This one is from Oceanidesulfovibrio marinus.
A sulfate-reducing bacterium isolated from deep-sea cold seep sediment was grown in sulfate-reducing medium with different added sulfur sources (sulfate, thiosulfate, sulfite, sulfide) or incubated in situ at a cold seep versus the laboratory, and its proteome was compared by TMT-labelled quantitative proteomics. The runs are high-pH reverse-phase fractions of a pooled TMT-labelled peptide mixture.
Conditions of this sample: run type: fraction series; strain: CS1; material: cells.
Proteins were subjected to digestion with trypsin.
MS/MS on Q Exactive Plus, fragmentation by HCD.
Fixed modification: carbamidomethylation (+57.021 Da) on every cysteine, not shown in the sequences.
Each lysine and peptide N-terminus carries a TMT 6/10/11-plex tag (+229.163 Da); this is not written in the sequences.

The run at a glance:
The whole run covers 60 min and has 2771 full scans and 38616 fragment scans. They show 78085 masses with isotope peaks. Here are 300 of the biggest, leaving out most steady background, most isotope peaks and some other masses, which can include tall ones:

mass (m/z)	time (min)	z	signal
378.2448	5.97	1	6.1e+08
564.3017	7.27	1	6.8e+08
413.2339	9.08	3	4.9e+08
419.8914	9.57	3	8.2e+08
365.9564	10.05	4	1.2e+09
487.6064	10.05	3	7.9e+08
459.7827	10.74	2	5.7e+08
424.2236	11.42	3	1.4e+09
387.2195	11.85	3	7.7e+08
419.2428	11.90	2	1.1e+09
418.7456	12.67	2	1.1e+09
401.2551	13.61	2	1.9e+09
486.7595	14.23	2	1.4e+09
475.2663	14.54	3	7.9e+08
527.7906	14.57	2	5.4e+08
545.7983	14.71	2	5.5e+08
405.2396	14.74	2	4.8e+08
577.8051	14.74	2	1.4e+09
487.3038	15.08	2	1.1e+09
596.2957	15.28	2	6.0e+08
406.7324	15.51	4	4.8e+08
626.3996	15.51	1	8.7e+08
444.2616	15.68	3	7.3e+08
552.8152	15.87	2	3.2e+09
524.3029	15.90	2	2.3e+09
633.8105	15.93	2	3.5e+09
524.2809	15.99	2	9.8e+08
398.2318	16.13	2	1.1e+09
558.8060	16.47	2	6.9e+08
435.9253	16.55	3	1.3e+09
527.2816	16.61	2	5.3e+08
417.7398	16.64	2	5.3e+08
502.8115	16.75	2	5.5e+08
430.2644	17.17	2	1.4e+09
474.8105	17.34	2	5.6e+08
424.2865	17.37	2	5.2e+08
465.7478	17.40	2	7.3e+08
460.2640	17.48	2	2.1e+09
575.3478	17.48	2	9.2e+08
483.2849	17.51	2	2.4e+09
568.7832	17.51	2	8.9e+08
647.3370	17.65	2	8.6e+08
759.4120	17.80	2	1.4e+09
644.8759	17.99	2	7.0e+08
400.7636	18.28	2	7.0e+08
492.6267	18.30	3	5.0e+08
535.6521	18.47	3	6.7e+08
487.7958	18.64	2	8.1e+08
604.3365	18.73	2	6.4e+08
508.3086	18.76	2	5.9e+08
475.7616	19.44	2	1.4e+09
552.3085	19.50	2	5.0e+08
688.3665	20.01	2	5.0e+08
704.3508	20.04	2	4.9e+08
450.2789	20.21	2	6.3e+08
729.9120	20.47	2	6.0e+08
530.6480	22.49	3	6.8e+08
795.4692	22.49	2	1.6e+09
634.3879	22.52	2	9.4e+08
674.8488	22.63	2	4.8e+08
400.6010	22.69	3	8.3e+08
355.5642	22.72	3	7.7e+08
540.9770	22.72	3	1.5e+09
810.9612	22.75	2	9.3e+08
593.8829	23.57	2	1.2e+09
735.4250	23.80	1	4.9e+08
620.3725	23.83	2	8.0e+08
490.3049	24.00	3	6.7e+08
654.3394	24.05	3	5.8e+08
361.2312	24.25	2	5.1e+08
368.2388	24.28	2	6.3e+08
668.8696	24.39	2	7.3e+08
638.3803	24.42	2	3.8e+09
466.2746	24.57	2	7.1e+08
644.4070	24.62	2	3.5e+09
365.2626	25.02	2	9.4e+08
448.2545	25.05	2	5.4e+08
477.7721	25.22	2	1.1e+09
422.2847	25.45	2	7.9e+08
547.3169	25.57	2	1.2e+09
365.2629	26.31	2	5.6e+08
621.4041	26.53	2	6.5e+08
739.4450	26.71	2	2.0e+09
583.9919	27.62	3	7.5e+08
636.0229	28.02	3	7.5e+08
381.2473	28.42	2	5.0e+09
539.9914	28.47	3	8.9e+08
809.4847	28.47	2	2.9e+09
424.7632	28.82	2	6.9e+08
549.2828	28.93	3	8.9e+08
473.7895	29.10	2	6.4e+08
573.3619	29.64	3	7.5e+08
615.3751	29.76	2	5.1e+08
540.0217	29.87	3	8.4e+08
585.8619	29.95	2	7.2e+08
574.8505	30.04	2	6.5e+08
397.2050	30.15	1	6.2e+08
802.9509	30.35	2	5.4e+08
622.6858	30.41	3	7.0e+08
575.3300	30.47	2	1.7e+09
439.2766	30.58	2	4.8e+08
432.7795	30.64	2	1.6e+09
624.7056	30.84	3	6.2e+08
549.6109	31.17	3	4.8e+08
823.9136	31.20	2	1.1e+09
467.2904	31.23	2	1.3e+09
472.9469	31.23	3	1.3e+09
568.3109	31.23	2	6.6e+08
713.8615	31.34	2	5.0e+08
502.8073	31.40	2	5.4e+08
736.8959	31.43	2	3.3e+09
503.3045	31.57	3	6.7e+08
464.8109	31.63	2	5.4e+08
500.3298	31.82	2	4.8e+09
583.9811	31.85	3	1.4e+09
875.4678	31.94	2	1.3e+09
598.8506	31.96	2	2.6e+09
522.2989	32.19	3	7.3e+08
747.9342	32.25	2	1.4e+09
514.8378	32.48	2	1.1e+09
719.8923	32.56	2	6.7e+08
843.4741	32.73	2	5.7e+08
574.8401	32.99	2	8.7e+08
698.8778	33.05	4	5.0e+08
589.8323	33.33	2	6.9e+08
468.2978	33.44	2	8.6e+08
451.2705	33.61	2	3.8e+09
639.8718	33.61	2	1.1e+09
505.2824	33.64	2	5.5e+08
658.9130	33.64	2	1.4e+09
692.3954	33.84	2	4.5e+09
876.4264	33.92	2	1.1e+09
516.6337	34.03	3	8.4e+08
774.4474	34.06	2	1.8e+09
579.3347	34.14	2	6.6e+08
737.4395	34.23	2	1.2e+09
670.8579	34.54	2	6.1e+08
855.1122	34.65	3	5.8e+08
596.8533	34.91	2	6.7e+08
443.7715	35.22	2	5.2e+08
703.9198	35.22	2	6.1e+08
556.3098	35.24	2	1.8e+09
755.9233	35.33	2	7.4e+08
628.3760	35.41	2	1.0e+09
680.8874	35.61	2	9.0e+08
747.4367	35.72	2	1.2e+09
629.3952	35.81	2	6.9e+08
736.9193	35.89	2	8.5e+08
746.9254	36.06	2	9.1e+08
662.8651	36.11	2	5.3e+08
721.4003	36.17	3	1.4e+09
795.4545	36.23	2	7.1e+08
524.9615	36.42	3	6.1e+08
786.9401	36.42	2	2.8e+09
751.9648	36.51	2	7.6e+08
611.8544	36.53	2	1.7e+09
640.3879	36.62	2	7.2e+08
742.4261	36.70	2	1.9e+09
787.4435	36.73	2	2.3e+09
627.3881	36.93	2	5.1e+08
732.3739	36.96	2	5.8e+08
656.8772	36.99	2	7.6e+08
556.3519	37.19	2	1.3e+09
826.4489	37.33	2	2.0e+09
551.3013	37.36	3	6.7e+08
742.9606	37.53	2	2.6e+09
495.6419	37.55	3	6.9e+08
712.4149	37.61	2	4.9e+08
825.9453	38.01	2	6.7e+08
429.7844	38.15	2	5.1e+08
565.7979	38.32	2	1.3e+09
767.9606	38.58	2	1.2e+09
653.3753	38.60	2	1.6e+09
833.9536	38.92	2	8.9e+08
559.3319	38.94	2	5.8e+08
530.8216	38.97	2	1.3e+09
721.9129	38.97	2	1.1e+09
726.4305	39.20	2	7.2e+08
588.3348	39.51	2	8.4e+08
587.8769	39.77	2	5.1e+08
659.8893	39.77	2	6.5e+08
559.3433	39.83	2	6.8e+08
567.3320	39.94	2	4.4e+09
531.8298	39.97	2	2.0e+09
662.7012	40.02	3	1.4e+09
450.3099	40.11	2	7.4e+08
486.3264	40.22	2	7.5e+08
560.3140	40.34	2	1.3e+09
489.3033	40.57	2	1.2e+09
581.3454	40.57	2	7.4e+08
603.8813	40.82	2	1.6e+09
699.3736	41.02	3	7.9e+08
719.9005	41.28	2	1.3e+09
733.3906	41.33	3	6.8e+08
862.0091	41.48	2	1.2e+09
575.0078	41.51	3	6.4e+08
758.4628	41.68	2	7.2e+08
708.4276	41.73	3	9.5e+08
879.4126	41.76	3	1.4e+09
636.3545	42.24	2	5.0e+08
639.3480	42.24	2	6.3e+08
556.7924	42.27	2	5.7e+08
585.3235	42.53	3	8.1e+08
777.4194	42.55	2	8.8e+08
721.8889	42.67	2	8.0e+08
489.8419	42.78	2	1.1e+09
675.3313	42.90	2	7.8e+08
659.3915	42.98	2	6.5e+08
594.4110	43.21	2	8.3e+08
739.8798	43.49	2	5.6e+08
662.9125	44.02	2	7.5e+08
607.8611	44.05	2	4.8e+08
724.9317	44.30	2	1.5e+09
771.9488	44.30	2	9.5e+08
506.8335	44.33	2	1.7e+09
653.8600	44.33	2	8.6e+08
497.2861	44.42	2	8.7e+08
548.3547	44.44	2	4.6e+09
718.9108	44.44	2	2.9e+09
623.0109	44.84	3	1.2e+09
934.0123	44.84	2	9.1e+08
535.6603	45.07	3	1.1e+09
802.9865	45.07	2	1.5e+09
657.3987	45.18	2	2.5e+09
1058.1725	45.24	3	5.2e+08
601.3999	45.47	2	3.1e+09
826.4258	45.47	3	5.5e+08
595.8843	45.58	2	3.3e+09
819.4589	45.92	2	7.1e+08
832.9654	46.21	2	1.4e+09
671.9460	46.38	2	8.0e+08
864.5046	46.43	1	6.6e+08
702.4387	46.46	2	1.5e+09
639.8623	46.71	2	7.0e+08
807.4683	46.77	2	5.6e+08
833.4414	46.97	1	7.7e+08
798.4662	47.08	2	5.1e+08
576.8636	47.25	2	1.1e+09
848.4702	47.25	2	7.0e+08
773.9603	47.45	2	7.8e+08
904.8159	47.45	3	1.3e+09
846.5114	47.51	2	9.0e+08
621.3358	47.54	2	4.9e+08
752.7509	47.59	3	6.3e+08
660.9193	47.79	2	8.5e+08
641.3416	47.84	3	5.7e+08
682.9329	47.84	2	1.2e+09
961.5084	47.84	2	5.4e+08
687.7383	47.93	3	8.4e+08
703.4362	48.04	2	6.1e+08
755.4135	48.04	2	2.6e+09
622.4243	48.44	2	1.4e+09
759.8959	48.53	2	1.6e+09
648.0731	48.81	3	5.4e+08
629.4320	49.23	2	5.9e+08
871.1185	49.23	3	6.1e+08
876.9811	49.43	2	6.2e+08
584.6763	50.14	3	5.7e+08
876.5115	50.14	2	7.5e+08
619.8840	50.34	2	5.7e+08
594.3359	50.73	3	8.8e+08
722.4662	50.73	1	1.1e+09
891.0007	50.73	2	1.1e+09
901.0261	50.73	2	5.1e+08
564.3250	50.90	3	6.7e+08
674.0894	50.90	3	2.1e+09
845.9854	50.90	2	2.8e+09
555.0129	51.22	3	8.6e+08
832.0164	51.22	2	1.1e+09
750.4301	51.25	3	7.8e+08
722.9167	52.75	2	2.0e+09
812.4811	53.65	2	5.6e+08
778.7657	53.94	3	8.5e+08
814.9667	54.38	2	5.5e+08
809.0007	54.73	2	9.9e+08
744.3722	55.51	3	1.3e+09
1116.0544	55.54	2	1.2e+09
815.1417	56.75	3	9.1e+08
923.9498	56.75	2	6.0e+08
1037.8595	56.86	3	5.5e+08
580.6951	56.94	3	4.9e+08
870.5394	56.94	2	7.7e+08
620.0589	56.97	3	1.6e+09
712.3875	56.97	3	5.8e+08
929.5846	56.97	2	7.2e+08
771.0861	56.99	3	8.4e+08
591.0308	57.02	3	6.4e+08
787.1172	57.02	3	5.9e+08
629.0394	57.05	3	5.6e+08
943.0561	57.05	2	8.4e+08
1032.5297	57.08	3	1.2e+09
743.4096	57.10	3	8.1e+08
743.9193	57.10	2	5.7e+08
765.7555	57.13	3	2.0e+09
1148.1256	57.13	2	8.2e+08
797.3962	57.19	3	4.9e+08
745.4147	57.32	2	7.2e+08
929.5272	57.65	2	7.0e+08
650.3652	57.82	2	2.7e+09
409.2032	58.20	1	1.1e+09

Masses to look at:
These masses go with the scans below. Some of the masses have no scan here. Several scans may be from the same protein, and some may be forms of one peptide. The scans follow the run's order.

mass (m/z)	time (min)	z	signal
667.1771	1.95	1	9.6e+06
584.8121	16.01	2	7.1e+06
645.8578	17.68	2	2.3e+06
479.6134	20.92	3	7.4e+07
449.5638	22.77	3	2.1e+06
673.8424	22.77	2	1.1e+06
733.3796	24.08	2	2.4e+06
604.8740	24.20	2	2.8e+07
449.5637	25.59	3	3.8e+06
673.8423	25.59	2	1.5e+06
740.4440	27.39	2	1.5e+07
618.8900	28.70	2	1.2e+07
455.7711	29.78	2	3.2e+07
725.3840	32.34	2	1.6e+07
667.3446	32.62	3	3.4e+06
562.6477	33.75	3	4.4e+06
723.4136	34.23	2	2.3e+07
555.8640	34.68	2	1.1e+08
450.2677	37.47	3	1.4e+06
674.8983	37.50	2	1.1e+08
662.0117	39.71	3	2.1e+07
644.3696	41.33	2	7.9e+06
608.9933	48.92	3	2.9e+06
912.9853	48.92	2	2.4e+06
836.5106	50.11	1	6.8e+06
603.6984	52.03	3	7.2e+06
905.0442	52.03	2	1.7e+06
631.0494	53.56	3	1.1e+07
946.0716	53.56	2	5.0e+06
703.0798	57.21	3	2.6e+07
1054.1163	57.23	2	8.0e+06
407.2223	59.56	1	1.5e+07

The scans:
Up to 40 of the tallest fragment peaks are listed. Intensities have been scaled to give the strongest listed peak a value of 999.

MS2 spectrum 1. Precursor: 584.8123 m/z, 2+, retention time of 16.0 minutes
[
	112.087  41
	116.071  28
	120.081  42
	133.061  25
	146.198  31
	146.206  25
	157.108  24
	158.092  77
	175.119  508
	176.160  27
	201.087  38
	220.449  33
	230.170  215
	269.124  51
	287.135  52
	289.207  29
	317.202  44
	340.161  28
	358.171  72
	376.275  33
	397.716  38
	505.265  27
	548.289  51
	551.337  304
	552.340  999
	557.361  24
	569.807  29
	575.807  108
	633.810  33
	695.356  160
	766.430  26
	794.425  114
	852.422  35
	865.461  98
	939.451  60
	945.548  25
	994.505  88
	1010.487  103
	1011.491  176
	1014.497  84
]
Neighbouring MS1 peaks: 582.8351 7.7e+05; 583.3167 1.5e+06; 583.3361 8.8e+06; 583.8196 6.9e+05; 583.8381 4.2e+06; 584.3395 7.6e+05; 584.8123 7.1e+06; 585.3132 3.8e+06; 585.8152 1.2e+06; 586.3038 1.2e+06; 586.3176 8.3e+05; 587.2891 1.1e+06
First choice: SGSSFVAER (high, 99%)
Protein: D-alanyl-D-alanine carboxypeptidase/D-alanyl-D-alanine-endopeptidase (dacB, A0ABX6NGR9)
Fragment ions: Imm-R-NH3 at 112.087; Imm-F at 120.081; y1-H2O at 157.108; y1-NH3 at 158.092; y1 at 175.119; intact tag at 230.170; y2-NH3 at 287.135; a1 at 289.207; b1 at 317.202; y3-NH3 at 358.171; b4 at 548.289; prec-H2O++ at 575.807; b5 at 695.356; a6 at 766.430; b6 at 794.425; y8 at 852.422; b7 at 865.461; b8 at 994.505

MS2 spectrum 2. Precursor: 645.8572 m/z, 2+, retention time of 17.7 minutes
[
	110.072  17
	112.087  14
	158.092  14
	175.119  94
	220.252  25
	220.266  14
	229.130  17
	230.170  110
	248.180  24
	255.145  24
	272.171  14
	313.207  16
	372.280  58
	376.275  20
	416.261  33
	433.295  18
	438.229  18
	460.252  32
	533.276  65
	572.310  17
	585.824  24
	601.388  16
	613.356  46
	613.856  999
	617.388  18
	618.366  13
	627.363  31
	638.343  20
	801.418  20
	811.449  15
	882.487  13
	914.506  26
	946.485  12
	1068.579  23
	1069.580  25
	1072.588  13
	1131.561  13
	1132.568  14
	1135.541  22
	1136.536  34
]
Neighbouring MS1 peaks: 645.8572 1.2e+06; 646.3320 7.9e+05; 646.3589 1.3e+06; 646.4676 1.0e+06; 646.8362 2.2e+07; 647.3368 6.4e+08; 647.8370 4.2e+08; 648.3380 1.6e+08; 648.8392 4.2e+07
First choice: M(ox)IAANEAVAR (fairly high, 90%)
Protein: Ribonuclease R (rnr, A0ABX6N9Z5)
Fragment ions: Imm-R-NH3 at 112.087; y1-NH3 at 158.092; y1 at 175.119; y2-NH3 at 229.130; intact tag at 230.170; y4 at 416.261; prec-CH4SO++ at 613.856; y8 at 801.418; b6-CH4SO at 811.449; b7-CH4SO at 882.487; y9 at 914.506; b7 at 946.485

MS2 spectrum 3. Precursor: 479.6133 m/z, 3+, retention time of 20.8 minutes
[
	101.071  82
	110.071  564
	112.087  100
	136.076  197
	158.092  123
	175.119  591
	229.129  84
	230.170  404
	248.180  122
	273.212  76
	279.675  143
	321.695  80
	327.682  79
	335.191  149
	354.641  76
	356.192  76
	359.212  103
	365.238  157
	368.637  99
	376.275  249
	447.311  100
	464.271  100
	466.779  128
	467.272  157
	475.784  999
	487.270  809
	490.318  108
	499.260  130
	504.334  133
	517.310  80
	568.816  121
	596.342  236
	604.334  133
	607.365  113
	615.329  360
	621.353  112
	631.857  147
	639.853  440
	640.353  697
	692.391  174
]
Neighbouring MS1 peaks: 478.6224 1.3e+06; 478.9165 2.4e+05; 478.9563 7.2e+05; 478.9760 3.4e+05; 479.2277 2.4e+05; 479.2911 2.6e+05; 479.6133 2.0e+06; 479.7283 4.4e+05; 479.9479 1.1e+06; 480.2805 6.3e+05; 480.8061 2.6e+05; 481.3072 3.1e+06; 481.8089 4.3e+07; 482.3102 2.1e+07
First choice: EALANAVVHGAR (low, 40%)
Protein: STAS domain-containing protein (DQK91_02210, A0A6P1ZQI3), if the peptide is right
Fragment ions: Imm-H at 110.071; Imm-R-NH3 at 112.087; y1-NH3 at 158.092; y1 at 175.119; y2-NH3 at 229.129; intact tag at 230.170; ANAV internal at 356.192; b1 at 359.212; b10++ at 596.342; y6-NH3 at 621.353; b11++ at 631.857; y7-NH3 at 692.391

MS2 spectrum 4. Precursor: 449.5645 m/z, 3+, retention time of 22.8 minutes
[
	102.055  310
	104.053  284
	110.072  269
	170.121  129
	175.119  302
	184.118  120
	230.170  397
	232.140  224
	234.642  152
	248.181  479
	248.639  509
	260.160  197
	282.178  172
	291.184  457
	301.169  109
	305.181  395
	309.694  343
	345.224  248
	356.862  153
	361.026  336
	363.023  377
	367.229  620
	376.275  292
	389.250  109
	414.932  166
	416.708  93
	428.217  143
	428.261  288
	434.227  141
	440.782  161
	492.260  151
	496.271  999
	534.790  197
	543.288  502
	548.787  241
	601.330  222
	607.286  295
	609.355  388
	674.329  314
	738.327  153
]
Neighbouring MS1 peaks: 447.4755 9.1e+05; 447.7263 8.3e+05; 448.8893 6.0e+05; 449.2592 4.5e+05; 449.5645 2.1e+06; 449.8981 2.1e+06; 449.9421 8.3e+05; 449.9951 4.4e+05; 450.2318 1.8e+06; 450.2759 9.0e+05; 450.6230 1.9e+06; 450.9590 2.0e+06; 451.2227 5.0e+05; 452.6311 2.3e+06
First choice: HELMDM(ox)LGR (high, 99%)
Protein: GTPase Era (era, A0A6P1ZP37)
Fragment ions: Imm-E at 102.055; Imm-M at 104.053; Imm-H at 110.072; y1 at 175.119; b1++ at 184.118; intact tag at 230.170; y2 at 232.140; b2++ at 248.639; b3++ at 305.181; y3 at 345.224; b1 at 367.229; b5++ at 428.217; y4-CH4SO at 428.261; y4 at 492.260; b2 at 496.271; y5-CH4SO at 543.288; y5 at 607.286; b3 at 609.355; y6-CH4SO at 674.329; y6 at 738.327

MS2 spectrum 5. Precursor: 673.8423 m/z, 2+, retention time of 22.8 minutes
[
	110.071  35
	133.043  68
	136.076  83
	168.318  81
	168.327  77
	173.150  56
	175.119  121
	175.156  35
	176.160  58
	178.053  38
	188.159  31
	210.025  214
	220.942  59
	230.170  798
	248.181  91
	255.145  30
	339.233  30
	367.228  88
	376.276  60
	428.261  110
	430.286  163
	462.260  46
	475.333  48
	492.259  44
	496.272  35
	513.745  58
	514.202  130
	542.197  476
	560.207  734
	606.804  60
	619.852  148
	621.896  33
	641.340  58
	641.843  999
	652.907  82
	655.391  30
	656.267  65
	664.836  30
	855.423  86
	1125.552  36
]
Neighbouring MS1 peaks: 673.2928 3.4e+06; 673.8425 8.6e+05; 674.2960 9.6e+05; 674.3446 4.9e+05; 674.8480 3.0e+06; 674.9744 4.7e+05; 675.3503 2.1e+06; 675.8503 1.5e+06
The same neutral mass as scan 4, at another charge and at about the same time. Shared peaks include scan 4's b1, b2, y1 and y4.
First choice: HELMDM(ox)LGR (fairly high, 90%)
Protein: GTPase Era (era, A0A6P1ZP37)
Fragment ions: Imm-H at 110.071; y1 at 175.119; intact tag at 230.170; a1 at 339.233; b1 at 367.228; y4-CH4SO at 428.261; y4 at 492.259; b2 at 496.272; prec-CH4SO++ at 641.843; prec-H2O++ at 664.836; b5 at 855.423

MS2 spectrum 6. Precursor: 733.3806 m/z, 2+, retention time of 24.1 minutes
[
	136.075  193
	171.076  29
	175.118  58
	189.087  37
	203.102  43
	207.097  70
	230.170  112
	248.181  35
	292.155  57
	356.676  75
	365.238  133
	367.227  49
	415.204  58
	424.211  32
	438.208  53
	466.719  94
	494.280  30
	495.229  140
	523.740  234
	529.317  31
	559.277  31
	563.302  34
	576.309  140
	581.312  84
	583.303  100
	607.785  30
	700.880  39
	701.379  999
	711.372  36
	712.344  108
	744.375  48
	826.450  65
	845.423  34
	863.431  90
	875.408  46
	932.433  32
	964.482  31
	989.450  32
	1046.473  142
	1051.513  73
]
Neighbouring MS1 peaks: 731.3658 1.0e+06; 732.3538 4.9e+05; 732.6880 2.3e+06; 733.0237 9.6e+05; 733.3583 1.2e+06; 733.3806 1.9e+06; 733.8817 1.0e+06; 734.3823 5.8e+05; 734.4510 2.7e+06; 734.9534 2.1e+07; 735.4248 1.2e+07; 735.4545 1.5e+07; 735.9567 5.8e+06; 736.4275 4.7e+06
First choice: GLEM(ox)VDGSGLSR (fairly high, 90%)
Protein: D-alanyl-D-alanine carboxypeptidase/D-alanyl-D-alanine-endopeptidase (dacB, A0ABX6NGR9)
Fragment ions: y1 at 175.118; intact tag at 230.170; b3 at 529.317; y6-NH3 at 559.277; y6 at 576.309; prec-CH4SO++ at 701.379; b6-CH4SO at 826.450

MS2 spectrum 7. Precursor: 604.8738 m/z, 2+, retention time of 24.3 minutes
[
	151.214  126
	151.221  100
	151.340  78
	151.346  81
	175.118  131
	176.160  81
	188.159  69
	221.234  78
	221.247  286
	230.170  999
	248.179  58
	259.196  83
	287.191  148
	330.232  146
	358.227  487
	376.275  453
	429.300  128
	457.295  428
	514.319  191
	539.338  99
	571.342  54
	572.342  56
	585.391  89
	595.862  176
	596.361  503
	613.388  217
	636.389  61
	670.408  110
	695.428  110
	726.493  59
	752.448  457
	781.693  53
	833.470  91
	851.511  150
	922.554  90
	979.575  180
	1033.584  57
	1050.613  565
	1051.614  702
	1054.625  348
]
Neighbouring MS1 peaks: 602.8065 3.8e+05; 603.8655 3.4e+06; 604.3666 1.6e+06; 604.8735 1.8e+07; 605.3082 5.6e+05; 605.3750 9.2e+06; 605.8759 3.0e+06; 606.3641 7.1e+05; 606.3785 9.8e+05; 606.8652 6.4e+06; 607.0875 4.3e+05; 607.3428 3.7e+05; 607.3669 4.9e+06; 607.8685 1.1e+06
First choice: GAVGVGYK (high, 99%)
Protein: DUF1566 domain-containing protein (E8L03_07880, A0ABX6NE36)
Fragment ions: intact tag at 230.170; a1 at 259.196; b1 at 287.191; a2 at 330.232; b2 at 358.227; y1 at 376.275; a3 at 429.300; b3 at 457.295; b4 at 514.319; y2 at 539.338; a5 at 585.391; prec-H2O++ at 595.862; y3 at 596.361; b5 at 613.388; b6 at 670.408; y4 at 695.428; y5 at 752.448; b7 at 833.470; y6 at 851.511; y7 at 922.554

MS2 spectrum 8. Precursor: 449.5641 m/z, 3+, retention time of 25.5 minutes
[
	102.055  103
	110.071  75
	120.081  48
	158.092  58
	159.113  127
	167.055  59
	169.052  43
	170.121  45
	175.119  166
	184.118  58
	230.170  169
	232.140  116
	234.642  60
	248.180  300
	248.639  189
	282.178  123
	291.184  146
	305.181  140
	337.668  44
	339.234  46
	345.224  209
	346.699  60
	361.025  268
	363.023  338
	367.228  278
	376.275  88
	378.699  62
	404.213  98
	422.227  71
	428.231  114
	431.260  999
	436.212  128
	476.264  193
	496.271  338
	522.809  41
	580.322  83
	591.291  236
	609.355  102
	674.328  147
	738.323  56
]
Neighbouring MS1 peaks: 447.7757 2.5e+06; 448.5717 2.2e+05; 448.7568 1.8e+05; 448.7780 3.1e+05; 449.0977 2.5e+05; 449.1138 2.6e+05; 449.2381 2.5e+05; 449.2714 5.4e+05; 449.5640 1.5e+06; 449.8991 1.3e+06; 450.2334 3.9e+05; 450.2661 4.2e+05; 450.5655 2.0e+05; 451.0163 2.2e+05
Same neutral mass as scan 5, in a different charge state, but 3 min later. A modification may sit on another residue here, which would move the fragments between the two sites. The peaks in common include scan 5's b1, b2 and y1.
First choice: HELM(ox)DMLGR (high, 99%)
Protein: GTPase Era (era, A0A6P1ZP37)
Fragment ions: Imm-E at 102.055; Imm-H at 110.071; y1-NH3 at 158.092; y1 at 175.119; b1++ at 184.118; intact tag at 230.170; y2 at 232.140; b2++ at 248.639; b3++ at 305.181; a1 at 339.234; y3 at 345.224; b1 at 367.228; b4++ at 378.699; prec-CH4SO+++ at 428.231; b5++ at 436.212; y4 at 476.264; b2 at 496.271; y5 at 591.291; b3 at 609.355; y6-CH4SO at 674.328; y6 at 738.323

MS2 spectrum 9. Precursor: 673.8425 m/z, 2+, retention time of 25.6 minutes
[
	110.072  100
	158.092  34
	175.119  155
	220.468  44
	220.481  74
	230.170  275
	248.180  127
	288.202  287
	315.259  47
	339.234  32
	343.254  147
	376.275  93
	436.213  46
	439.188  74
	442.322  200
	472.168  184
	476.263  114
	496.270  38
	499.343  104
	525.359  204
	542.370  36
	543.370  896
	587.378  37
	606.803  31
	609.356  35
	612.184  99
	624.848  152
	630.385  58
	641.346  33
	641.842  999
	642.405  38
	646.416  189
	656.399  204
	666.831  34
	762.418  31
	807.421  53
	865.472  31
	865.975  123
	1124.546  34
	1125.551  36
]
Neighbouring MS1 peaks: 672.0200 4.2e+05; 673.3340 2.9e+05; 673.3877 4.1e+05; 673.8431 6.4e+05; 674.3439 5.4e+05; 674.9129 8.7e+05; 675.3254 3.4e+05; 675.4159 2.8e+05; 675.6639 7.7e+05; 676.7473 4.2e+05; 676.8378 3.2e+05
The same neutral mass as scan 8, at another charge and at about the same time. Recurring here: that scan's b2, b3, b5++, y1 and y4.
First choice: HELM(ox)DMLGR (fairly high, 90%)
Protein: GTPase Era (era, A0A6P1ZP37)
Fragment ions: Imm-H at 110.072; y1-NH3 at 158.092; y1 at 175.119; intact tag at 230.170; a1 at 339.234; b5++ at 436.213; y4 at 476.263; b2 at 496.270; b3 at 609.356; prec-CH4SO++ at 641.842; b5-CH4SO at 807.421

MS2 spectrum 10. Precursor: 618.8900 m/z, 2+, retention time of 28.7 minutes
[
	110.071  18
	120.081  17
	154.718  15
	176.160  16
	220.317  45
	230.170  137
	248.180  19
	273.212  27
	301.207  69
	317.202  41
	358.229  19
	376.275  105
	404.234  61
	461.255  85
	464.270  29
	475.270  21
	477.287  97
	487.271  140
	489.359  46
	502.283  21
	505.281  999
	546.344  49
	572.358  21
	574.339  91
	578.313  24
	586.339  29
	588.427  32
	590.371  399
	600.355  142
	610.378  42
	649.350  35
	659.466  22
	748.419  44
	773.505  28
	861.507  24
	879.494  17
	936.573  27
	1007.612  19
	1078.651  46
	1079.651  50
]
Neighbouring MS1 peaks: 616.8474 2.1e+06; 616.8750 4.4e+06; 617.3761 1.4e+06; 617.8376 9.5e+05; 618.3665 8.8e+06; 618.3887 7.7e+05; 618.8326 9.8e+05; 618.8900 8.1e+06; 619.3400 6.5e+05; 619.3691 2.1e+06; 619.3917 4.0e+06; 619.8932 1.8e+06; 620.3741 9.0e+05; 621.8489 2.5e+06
First choice: AYNAVIK (high, 99%)
Protein: Ribonuclease R (rnr, A0ABX6N9Z5)
Fragment ions: intact tag at 230.170; a1 at 273.212; b1 at 301.207; y1 at 376.275; b2 at 464.270; y2 at 489.359; b3 at 578.313; y3 at 588.427; prec-NH3++ at 610.378; b4 at 649.350; y4 at 659.466; b5 at 748.419; y5 at 773.505; b6 at 861.507; y6 at 936.573

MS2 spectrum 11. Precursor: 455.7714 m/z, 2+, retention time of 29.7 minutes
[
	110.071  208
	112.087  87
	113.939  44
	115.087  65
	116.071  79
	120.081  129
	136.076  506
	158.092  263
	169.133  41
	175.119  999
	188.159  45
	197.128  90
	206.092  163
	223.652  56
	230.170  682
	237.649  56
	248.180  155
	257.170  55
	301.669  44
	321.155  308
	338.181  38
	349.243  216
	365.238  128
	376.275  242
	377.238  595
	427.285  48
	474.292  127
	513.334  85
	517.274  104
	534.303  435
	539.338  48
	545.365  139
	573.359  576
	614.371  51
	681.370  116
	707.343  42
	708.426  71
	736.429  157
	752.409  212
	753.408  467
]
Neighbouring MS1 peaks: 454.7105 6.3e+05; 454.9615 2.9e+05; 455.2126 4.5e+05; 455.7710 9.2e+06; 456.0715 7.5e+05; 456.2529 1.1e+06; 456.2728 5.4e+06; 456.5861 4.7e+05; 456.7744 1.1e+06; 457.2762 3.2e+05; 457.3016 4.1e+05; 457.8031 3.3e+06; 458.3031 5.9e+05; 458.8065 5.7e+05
First choice: unidentified

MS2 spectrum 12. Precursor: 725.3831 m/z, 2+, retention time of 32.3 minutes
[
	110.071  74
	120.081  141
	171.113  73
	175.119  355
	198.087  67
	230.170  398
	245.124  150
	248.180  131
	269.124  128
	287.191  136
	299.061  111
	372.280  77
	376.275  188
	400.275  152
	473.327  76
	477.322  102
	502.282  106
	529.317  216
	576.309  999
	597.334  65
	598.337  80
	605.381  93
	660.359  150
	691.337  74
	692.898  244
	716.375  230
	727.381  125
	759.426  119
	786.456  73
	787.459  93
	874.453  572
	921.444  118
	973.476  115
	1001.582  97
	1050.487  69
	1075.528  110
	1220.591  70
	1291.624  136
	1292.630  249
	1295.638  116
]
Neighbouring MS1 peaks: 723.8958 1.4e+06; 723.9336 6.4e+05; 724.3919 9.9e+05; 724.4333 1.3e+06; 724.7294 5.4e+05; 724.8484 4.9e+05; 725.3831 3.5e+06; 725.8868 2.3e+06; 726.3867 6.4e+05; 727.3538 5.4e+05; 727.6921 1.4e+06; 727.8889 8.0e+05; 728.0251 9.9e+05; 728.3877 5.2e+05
Against scan 6, this peptide measures about 15.99 Da lighter. Shared peaks include that scan's b3, y1 and y6.
First choice: GLEMVDGSGLSR (high, 99%)
Protein: D-alanyl-D-alanine carboxypeptidase/D-alanyl-D-alanine-endopeptidase (dacB, A0ABX6NGR9)
Fragment ions: GL internal at 171.113; y1 at 175.119; intact tag at 230.170; y2-NH3 at 245.124; b1 at 287.191; a2 at 372.280; b2 at 400.275; b3 at 529.317; y6 at 576.309; b4 at 660.359; y7 at 691.337; prec-H2O++ at 716.375; b5 at 759.426; b6 at 874.453; y9 at 921.444; y10 at 1050.487; b9 at 1075.528

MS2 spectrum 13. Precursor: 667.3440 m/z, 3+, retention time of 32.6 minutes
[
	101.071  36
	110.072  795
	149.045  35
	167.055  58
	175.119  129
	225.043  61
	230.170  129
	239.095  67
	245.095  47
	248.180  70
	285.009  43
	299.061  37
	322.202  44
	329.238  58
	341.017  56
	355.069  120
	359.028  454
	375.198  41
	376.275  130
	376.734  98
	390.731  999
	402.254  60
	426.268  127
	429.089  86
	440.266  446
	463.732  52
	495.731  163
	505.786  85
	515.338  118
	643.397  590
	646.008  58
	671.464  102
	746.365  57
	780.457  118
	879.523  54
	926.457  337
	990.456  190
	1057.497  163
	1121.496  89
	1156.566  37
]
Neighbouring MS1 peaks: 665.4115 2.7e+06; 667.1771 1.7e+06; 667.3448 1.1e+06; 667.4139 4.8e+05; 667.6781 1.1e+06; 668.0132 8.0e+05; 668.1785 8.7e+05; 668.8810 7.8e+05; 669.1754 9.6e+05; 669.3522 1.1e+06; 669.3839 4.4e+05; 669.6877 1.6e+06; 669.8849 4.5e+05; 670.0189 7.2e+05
First choice: TAIQHVMPM(ox)LEEAER (high, 99%)
Protein: Ribonuclease R (rnr, A0ABX6N9Z5)
Fragment ions: Imm-Q at 101.071; Imm-H at 110.072; y1 at 175.119; intact tag at 230.170; PM(ox) internal at 245.095; y3 at 375.198; b5++ at 390.731; b2 at 402.254; b6++ at 440.266; y8-CH4SO++ at 463.732; y8++ at 495.731; b7++ at 505.786; b3 at 515.338; b4 at 643.397; prec-CH4SO+++ at 646.008; y6 at 746.365; b5 at 780.457; b6 at 879.523; y8-CH4SO at 926.457; y8 at 990.456; y9-CH4SO at 1057.497; y9 at 1121.496; y10-CH4SO at 1156.566

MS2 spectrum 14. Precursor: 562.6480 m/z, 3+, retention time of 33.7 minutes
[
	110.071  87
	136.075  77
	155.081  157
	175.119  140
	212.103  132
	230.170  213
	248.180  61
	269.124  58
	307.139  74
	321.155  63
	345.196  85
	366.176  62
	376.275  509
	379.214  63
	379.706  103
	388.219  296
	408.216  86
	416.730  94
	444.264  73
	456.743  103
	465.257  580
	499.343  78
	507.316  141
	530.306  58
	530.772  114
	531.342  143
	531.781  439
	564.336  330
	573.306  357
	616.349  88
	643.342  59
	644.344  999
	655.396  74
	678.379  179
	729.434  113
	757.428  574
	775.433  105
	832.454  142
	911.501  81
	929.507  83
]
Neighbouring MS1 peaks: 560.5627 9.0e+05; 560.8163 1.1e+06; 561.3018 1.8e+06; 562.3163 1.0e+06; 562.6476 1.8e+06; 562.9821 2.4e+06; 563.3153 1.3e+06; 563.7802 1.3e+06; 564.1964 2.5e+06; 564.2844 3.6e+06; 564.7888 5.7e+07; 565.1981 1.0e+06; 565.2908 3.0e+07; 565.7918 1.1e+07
First choice: DVEALPGPNGMK (high, 99%)
Protein: Ribonuclease R (rnr, A0ABX6N9Z5)
Fragment ions: PG internal at 155.081; PN internal at 212.103; intact tag at 230.170; GPN internal at 269.124; b1 at 345.196; PGPN internal at 366.176; y1 at 376.275; y5-NH3++ at 379.706; y5++ at 388.219; y6-NH3++ at 408.216; y6++ at 416.730; b2 at 444.264; y7-NH3++ at 456.743; y7++ at 465.257; y2 at 507.316; y3 at 564.336; b3 at 573.306; a4 at 616.349; b4 at 644.344; y4 at 678.379; a5 at 729.434; b5 at 757.428; y5 at 775.433; y6 at 832.454; b7 at 911.501; y7 at 929.507

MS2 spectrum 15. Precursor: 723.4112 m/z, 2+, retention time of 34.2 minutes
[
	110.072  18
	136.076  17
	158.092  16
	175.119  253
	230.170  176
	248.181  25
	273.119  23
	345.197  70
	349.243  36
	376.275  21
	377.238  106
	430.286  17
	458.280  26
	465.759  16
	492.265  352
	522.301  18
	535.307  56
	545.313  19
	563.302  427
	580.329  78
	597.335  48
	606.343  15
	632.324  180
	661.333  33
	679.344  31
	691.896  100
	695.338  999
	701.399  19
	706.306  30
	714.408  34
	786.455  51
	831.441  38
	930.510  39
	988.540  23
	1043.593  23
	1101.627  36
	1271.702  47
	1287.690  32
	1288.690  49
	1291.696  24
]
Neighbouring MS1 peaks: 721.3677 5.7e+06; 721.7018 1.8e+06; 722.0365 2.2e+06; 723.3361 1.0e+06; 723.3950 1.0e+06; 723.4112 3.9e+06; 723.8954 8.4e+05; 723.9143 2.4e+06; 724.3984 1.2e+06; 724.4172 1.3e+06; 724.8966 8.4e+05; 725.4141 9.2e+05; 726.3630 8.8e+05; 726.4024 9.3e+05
First choice: DLSTGQVLLDR (high, 99%)
Protein: D-alanyl-D-alanine carboxypeptidase/D-alanyl-D-alanine-endopeptidase (dacB, A0ABX6NGR9)
Fragment ions: y1-NH3 at 158.092; y1 at 175.119; intact tag at 230.170; y2-NH3 at 273.119; b1 at 345.197; a2 at 430.286; b2 at 458.280; b3 at 545.313; prec-H2O++ at 714.408; b6 at 831.441; b7 at 930.510; y9 at 988.540; b8 at 1043.593; y10 at 1101.627; b10 at 1271.702

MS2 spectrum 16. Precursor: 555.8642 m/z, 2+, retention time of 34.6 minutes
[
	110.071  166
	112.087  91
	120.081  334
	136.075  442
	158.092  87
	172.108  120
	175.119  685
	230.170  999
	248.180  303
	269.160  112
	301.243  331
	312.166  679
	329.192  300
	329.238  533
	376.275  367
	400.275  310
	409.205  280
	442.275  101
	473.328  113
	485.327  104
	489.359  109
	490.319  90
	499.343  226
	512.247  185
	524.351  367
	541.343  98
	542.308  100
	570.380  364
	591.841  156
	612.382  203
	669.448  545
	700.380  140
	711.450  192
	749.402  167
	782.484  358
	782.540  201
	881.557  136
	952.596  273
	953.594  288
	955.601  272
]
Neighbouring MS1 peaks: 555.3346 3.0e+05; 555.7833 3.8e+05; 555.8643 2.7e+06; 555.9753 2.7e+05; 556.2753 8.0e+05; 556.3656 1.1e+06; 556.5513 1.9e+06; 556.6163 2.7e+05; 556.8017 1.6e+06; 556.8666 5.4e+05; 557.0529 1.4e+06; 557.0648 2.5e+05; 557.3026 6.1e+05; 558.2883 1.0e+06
First choice: VAVAVLPGR (high, 99%)
Protein: Ribonuclease R (rnr, A0ABX6N9Z5)
Fragment ions: Imm-R-NH3 at 112.087; y1-NH3 at 158.092; y1 at 175.119; intact tag at 230.170; a1 at 301.243; y3-NH3 at 312.166; y3 at 329.192; b1 at 329.238; b2 at 400.275; y4 at 442.275; b3 at 499.343; y5 at 541.343; b4 at 570.380; y6 at 612.382; b5 at 669.448; y7 at 711.450; y8 at 782.484

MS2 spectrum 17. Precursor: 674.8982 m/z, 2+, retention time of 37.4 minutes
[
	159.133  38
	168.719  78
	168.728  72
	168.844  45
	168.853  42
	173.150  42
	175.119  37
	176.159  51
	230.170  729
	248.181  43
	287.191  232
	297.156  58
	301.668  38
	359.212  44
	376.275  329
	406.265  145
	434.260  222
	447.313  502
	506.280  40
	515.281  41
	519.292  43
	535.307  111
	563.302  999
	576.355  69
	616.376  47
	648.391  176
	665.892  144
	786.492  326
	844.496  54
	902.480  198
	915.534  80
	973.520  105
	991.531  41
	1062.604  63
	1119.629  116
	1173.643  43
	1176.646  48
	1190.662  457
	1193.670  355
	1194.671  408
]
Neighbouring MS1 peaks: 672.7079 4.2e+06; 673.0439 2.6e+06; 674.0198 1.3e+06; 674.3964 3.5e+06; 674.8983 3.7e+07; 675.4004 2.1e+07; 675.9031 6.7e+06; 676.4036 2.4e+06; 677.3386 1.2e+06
First choice: GFELPEAK (high, 99%)
Protein: Large ribosomal subunit protein uL4 (rplD, A0A6P1ZE37)
Fragment ions: intact tag at 230.170; b1 at 287.191; y1 at 376.275; a2 at 406.265; b2 at 434.260; y2 at 447.313; a3 at 535.307; b3 at 563.302; y3 at 576.355; prec-H2O++ at 665.892; y5 at 786.492; b6 at 902.480; y6 at 915.534; b7 at 973.520; y7 at 1062.604

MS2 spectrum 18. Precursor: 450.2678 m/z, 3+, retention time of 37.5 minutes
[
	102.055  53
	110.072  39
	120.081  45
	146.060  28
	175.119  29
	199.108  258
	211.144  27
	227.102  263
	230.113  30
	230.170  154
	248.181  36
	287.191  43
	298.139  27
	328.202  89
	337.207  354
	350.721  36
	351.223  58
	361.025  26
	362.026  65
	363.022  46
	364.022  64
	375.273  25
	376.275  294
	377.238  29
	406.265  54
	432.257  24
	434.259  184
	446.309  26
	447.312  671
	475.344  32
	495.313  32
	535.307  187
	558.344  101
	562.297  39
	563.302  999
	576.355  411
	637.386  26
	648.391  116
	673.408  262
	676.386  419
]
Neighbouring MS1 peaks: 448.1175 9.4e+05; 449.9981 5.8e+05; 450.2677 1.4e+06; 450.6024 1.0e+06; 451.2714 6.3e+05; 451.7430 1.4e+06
The same neutral mass as scan 17, in a different charge state and at about the same time. Recurring here: scan 17's b1, b2, b3, y1, y2 and y3.
First choice: GFELPEAK (high, 99%)
Protein: Large ribosomal subunit protein uL4 (rplD, A0A6P1ZE37)
Fragment ions: Imm-E at 102.055; Imm-F at 120.081; PE-CO internal at 199.108; LP internal at 211.144; PE internal at 227.102; intact tag at 230.170; b1 at 287.191; PEA internal at 298.139; y4-H2O++ at 328.202; y4++ at 337.207; y1 at 376.275; a2 at 406.265; b2 at 434.259; y2 at 447.312; a3 at 535.307; y3-H2O at 558.344; b3 at 563.302; y3 at 576.355; a4 at 648.391; y4 at 673.408; b4 at 676.386

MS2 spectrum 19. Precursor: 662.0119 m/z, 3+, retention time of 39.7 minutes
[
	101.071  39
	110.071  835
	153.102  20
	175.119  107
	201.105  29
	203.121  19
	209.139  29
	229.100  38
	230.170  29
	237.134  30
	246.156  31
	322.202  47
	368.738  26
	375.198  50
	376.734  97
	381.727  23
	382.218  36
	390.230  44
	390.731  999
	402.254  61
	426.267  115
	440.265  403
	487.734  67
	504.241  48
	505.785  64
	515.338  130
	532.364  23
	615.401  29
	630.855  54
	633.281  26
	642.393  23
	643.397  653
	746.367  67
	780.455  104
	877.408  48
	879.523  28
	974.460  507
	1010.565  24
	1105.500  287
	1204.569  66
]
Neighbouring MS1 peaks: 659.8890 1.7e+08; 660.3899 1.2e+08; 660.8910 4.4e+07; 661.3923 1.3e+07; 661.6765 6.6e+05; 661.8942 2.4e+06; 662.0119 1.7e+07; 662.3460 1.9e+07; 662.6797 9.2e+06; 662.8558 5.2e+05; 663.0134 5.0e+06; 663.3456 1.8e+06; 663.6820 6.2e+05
Against scan 13, the neutral mass is about 16.00 Da lighter. Shared peaks include that scan's b5, b5++, b6, b6++, b7++, y1, y3 and y6. Shifted by that mass, divided by the ion's charge: that scan's y8 to 974.460, y8++ to 487.734, y9 to 1105.500.
First choice: TAIQHVMPMLEEAER (high, 99%)
Protein: Ribonuclease R (rnr, A0ABX6N9Z5)
Fragment ions: Imm-Q at 101.071; Imm-H at 110.071; y1 at 175.119; MP-CO internal at 201.105; HV-CO internal at 209.139; MP internal at 229.100; intact tag at 230.170; HV internal at 237.134; y3 at 375.198; b5-H2O++ at 381.727; b5-NH3++ at 382.218; b5++ at 390.731; b2 at 402.254; b6++ at 440.265; y8++ at 487.734; y4 at 504.241; b7++ at 505.785; b3 at 515.338; a4 at 615.401; y5 at 633.281; b4 at 643.397; y6 at 746.367; b5 at 780.455; y7 at 877.408; b6 at 879.523; y8 at 974.460; b7 at 1010.565; y9 at 1105.500; y10 at 1204.569

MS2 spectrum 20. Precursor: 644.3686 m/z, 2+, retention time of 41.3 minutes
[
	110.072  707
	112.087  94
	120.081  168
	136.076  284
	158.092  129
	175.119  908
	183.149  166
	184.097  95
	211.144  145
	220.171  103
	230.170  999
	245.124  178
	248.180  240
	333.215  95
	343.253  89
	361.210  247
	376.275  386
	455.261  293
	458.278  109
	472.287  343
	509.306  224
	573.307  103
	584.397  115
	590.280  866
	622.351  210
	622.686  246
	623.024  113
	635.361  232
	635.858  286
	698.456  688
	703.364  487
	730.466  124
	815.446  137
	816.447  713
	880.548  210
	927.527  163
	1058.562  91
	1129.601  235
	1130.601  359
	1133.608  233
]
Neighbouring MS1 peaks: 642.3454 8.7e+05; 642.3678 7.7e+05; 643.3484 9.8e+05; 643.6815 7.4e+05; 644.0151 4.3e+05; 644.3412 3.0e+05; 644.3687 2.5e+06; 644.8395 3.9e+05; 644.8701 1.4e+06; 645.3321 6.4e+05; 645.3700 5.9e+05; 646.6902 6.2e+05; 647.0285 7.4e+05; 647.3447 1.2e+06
First choice: MNDLIPISR (high, 99%)
Protein: Phosphate ABC transporter ATP-binding protein (DQK91_12505, A0A6P1ZG51)
Fragment ions: Imm-R-NH3 at 112.087; y1-NH3 at 158.092; y1 at 175.119; IP-CO internal at 183.149; IP internal at 211.144; intact tag at 230.170; y2-NH3 at 245.124; a1 at 333.215; b1 at 361.210; y4-NH3 at 455.261; y4 at 472.287; b3 at 590.280; prec-H2O++ at 635.361; prec-NH3++ at 635.858; y6 at 698.456; b4 at 703.364; b5 at 816.447; y8 at 927.527

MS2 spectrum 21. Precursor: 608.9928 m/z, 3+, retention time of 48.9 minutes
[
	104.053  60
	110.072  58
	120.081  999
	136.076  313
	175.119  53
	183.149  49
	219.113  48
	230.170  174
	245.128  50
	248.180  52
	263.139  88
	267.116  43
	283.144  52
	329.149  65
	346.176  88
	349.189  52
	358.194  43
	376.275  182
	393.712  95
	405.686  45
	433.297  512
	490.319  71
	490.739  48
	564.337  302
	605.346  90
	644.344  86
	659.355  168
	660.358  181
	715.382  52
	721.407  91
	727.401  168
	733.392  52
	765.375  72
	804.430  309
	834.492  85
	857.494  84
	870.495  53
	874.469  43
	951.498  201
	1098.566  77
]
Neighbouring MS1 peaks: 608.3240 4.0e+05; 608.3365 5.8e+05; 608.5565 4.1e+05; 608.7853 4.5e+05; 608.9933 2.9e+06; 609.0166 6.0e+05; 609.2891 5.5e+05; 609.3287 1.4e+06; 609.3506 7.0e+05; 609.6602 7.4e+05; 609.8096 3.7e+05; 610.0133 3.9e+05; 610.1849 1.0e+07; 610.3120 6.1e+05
First choice: VSDTTAFFYMGK (high, 99%)
Protein: Phosphate ABC transporter ATP-binding protein (DQK91_12505, A0A6P1ZG51)
Fragment ions: Imm-M at 104.053; Imm-F at 120.081; Imm-Y at 136.076; AF internal at 219.113; intact tag at 230.170; y1 at 376.275; y2 at 433.297; y3 at 564.337; b5-H2O at 715.382; y4 at 727.401; b5 at 733.392; b6 at 804.430; y5 at 874.469; b7 at 951.498; b8 at 1098.566

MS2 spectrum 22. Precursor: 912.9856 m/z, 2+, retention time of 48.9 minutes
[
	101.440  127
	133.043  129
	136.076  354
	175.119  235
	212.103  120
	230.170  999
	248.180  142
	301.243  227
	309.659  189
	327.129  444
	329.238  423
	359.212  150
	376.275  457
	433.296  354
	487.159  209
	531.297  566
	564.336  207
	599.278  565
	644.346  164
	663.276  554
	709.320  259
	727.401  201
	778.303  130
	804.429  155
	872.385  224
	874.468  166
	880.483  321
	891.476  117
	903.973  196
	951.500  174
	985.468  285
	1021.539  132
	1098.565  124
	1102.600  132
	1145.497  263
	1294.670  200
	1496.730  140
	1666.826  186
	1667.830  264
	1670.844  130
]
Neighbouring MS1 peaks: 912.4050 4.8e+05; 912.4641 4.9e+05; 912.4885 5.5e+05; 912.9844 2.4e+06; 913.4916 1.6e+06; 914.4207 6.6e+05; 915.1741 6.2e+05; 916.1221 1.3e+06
The same neutral mass as scan 21, at another charge and at about the same time. The peaks in common include scan 21's b6, b7, b8, y1, y2, y3, y4 and y5.
First choice: VSDTTAFFYMGK (high, 99%)
Protein: Phosphate ABC transporter ATP-binding protein (DQK91_12505, A0A6P1ZG51)
Fragment ions: Imm-Y at 136.076; intact tag at 230.170; a1 at 301.243; b1 at 329.238; y1 at 376.275; y2 at 433.296; b3 at 531.297; y3 at 564.336; y4 at 727.401; b6 at 804.429; y5 at 874.468; prec-H2O++ at 903.973; b7 at 951.500; y6 at 1021.539; b8 at 1098.565; y9 at 1294.670; y11 at 1496.730

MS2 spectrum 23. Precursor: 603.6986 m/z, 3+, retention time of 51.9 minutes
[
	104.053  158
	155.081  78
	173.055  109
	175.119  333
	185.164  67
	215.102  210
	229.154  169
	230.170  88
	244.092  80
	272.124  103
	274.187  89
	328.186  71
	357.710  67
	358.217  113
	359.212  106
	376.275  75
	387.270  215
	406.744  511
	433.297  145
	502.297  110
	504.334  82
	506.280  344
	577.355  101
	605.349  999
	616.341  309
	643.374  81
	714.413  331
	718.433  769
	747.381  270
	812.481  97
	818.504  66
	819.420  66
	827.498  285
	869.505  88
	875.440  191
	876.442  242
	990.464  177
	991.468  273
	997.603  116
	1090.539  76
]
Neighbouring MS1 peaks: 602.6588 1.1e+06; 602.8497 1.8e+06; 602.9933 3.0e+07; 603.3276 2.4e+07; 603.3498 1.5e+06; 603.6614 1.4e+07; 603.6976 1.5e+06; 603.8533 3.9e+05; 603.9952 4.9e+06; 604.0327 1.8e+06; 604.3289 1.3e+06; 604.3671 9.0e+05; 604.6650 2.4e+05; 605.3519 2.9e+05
First choice: AGWVALLGPPNAGK (high, 99%)
Protein: GTPase Era (era, A0A6P1ZP37)
Fragment ions: intact tag at 230.170; y5++ at 358.217; y1 at 376.275; y6++ at 406.744; y2 at 433.297; y3 at 504.334; b4 at 643.374; b5 at 714.413; y6 at 812.481; b6 at 827.498; y7 at 869.505; b8 at 997.603

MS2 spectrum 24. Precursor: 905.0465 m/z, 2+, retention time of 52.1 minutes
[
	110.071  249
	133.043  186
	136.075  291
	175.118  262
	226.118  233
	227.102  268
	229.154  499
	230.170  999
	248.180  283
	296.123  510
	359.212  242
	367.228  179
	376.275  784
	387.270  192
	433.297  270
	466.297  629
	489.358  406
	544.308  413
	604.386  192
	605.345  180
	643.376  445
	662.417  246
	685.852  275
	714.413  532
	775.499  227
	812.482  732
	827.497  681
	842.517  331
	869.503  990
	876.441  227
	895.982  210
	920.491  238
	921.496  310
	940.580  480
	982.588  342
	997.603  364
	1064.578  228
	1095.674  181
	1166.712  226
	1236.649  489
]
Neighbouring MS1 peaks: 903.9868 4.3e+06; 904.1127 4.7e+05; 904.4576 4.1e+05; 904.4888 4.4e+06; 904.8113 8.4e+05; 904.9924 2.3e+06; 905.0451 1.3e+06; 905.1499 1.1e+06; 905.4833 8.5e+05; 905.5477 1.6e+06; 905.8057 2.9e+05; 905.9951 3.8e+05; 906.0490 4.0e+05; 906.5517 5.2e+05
Same neutral mass as scan 23, in a different charge state and at about the same time. Recurring here: scan 23's b4, b5, b6, b8, y1, y2, y6 and y7.
First choice: AGWVALLGPPNAGK (high, 99%)
Protein: GTPase Era (era, A0A6P1ZP37)
Fragment ions: intact tag at 230.170; y1 at 376.275; y2 at 433.297; b3 at 544.308; b4 at 643.376; b5 at 714.413; y6 at 812.482; b6 at 827.497; y7 at 869.503; b7 at 940.580; y8 at 982.588; b8 at 997.603; y9 at 1095.674; y10 at 1166.712

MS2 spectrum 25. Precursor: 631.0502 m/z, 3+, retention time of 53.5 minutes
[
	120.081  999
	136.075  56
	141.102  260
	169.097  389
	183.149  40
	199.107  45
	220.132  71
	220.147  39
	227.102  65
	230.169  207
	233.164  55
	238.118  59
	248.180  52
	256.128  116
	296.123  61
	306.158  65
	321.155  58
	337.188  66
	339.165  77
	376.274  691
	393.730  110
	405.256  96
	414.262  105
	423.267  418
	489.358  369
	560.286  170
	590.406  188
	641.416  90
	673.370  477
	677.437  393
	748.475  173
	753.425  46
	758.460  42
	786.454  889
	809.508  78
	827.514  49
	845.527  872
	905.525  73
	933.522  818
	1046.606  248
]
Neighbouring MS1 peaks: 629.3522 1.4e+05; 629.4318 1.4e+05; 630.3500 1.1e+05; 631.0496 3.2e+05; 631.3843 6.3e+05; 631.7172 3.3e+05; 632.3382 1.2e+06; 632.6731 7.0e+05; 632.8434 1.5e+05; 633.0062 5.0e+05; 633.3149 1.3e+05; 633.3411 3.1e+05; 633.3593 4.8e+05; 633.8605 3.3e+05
First choice: NSELLFIPASTLK (high, 99%)
Protein: D-alanyl-D-alanine carboxypeptidase/D-alanyl-D-alanine-endopeptidase (dacB, A0ABX6NGR9)
Fragment ions: Imm-F at 120.081; PA-CO internal at 141.102; PA internal at 169.097; intact tag at 230.169; PAS-H2O internal at 238.118; PAS internal at 256.128; y1 at 376.274; y6-H2O++ at 414.262; y6++ at 423.267; y2 at 489.358; b3 at 560.286; y3 at 590.406; b4 at 673.370; y4 at 677.437; y5 at 748.475; a5 at 758.460; b5 at 786.454; y6-H2O at 827.514; y6 at 845.527; a6 at 905.525; b6 at 933.522; b7 at 1046.606

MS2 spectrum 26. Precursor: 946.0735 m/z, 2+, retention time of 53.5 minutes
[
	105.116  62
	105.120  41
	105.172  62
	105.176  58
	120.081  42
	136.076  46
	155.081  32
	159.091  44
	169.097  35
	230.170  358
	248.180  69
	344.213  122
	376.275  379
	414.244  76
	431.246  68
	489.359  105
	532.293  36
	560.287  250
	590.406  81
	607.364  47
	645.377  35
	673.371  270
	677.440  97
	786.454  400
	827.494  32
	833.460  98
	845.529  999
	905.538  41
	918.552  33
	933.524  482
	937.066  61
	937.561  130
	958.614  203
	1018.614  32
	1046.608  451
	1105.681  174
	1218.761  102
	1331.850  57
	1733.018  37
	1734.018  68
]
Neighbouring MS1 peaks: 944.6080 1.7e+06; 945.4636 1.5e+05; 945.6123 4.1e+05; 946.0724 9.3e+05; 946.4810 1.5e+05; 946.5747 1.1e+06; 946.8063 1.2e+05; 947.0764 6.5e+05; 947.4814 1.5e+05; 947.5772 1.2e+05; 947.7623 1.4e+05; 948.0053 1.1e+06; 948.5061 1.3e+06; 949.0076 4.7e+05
The same neutral mass as scan 25, in a different charge state and at about the same time. Recurring here: scan 25's b5, b6, b7, y1, y2, y3, y4 and y6.
First choice: NSELLFIPASTLK (high, 99%)
Protein: D-alanyl-D-alanine carboxypeptidase/D-alanyl-D-alanine-endopeptidase (dacB, A0ABX6NGR9)
Fragment ions: Imm-F at 120.081; PA internal at 169.097; intact tag at 230.170; b1 at 344.213; y1 at 376.275; b2 at 431.246; y2 at 489.359; a3 at 532.293; b3 at 560.287; y3 at 590.406; a4 at 645.377; b4 at 673.371; y4 at 677.440; b5 at 786.454; y6 at 845.529; b6 at 933.524; prec-H2O++ at 937.066; prec-NH3++ at 937.561; y7 at 958.614; a7 at 1018.614; b7 at 1046.608; y8 at 1105.681; y9 at 1218.761; y10 at 1331.850

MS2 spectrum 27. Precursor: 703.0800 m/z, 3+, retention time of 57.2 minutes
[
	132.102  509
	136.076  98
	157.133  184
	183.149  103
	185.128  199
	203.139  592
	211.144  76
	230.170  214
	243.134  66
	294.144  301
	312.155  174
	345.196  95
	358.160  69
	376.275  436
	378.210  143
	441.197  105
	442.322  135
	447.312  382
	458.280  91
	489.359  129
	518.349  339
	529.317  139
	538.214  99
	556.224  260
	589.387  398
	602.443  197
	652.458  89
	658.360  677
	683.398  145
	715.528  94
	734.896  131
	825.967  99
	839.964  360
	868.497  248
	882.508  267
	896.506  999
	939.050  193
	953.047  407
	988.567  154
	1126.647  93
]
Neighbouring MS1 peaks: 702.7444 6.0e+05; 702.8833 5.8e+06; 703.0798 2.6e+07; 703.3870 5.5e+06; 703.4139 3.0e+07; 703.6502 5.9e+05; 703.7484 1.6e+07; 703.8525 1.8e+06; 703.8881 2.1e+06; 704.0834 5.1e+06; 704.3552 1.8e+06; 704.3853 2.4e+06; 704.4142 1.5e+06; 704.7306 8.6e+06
First choice: DLAEPLLESDRPLLLAL (high, 99%)
Protein: GTPase Era (era, A0A6P1ZP37)
Fragment ions: y1 at 132.102; PL-CO internal at 183.149; y2-H2O at 185.128; y2 at 203.139; PL internal at 211.144; intact tag at 230.170; LE internal at 243.134; b1 at 345.196; b2 at 458.280; b3 at 529.317; b4 at 658.360; b11++ at 734.896; b13++ at 839.964; b6 at 868.497; b14++ at 896.506; b15++ at 953.047; b16++ at 988.567; y10 at 1126.647

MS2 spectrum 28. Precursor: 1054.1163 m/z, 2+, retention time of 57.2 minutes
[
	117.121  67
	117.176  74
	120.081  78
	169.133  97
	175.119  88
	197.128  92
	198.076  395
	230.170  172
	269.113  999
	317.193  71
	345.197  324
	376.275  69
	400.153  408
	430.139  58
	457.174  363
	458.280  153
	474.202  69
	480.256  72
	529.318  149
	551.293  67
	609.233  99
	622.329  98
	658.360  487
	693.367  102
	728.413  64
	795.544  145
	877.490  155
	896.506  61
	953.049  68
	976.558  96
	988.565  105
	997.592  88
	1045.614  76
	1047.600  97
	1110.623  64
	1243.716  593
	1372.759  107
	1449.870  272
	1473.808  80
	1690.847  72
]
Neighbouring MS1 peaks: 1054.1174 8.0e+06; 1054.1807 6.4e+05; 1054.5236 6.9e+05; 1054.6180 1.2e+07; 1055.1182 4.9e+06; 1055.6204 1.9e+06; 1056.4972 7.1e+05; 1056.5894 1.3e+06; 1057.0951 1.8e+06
Same neutral mass as scan 27, at another charge and at about the same time. Shared peaks include that scan's b1, b2, b3, b4, b14++, b15++ and b16++.
First choice: DLAEPLLESDRPLLLAL (high, 99%)
Protein: GTPase Era (era, A0A6P1ZP37)
Fragment ions: intact tag at 230.170; b1 at 345.197; b2 at 458.280; b3 at 529.318; b4 at 658.360; y7 at 795.544; b14++ at 896.506; b15++ at 953.049; b16++ at 988.565; b8 at 1110.623; y13 at 1449.870

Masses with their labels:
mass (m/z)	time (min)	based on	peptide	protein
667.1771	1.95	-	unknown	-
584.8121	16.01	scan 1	SGSSFVAER	dacB
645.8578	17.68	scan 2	M(ox)IAANEAVAR	rnr
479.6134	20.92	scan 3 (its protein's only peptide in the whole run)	EALANAVVHGAR (only a guess)	STAS domain-containing protein (A0A6P1ZQI3), if the peptide is right (rests on one peptide)
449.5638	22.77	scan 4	HELMDM(ox)LGR	era
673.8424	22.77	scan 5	HELMDM(ox)LGR	era
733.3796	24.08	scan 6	GLEM(ox)VDGSGLSR	dacB
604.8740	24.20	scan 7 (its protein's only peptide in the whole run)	GAVGVGYK	DUF1566 domain-containing protein (A0ABX6NE36) (rests on one peptide)
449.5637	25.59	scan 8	HELM(ox)DMLGR	era
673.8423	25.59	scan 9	HELM(ox)DMLGR	era
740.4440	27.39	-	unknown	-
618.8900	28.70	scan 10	AYNAVIK	rnr
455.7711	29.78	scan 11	unknown	-
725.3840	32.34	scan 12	GLEMVDGSGLSR	dacB
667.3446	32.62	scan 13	TAIQHVMPM(ox)LEEAER	rnr
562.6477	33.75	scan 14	DVEALPGPNGMK	rnr
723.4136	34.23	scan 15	DLSTGQVLLDR	dacB
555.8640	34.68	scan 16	VAVAVLPGR	rnr
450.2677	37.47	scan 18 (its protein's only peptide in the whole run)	GFELPEAK	rplD (rests on one peptide)
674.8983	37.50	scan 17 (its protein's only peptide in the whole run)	GFELPEAK	rplD (rests on one peptide)
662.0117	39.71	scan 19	TAIQHVMPMLEEAER	rnr
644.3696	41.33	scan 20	MNDLIPISR	Phosphate ABC transporter ATP-binding protein (A0A6P1ZG51)
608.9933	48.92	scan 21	VSDTTAFFYMGK	Phosphate ABC transporter ATP-binding protein (A0A6P1ZG51)
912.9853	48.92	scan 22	VSDTTAFFYMGK	Phosphate ABC transporter ATP-binding protein (A0A6P1ZG51)
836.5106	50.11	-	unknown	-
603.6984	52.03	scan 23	AGWVALLGPPNAGK	era
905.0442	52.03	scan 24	AGWVALLGPPNAGK	era
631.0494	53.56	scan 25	NSELLFIPASTLK	dacB
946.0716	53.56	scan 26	NSELLFIPASTLK	dacB
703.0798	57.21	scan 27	DLAEPLLESDRPLLLAL	era
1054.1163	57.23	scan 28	DLAEPLLESDRPLLLAL	era
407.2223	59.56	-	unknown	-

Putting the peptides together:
- Scans 1, 6, 12, 15, 25 and 26: 4 peptides of D-alanyl-D-alanine carboxypeptidase/D-alanyl-D-alanine-endopeptidase (dacB, A0ABX6NGR9). These scans cover residues 88-111, 266-274 and 404-415 of its 522 residues.
- Scans 2, 10, 13, 14, 16 and 19: 5 peptides of Ribonuclease R (rnr, A0ABX6N9Z5). These scans cover residues 121-129, 367-373, 396-410, 461-470 and 593-604 of its 722 residues.
- Scans 4, 5, 8, 9, 23, 24, 27 and 28: 3 peptides of GTPase Era (era, A0A6P1ZP37). These scans cover residues 13-26, 118-134 and 275-283 of its 310 residues.
- Scans 20, 21 and 22: 2 peptides of Phosphate ABC transporter ATP-binding protein (DQK91_12505, A0A6P1ZG51). These scans cover residues 54-62 and 213-224 of its 252 residues.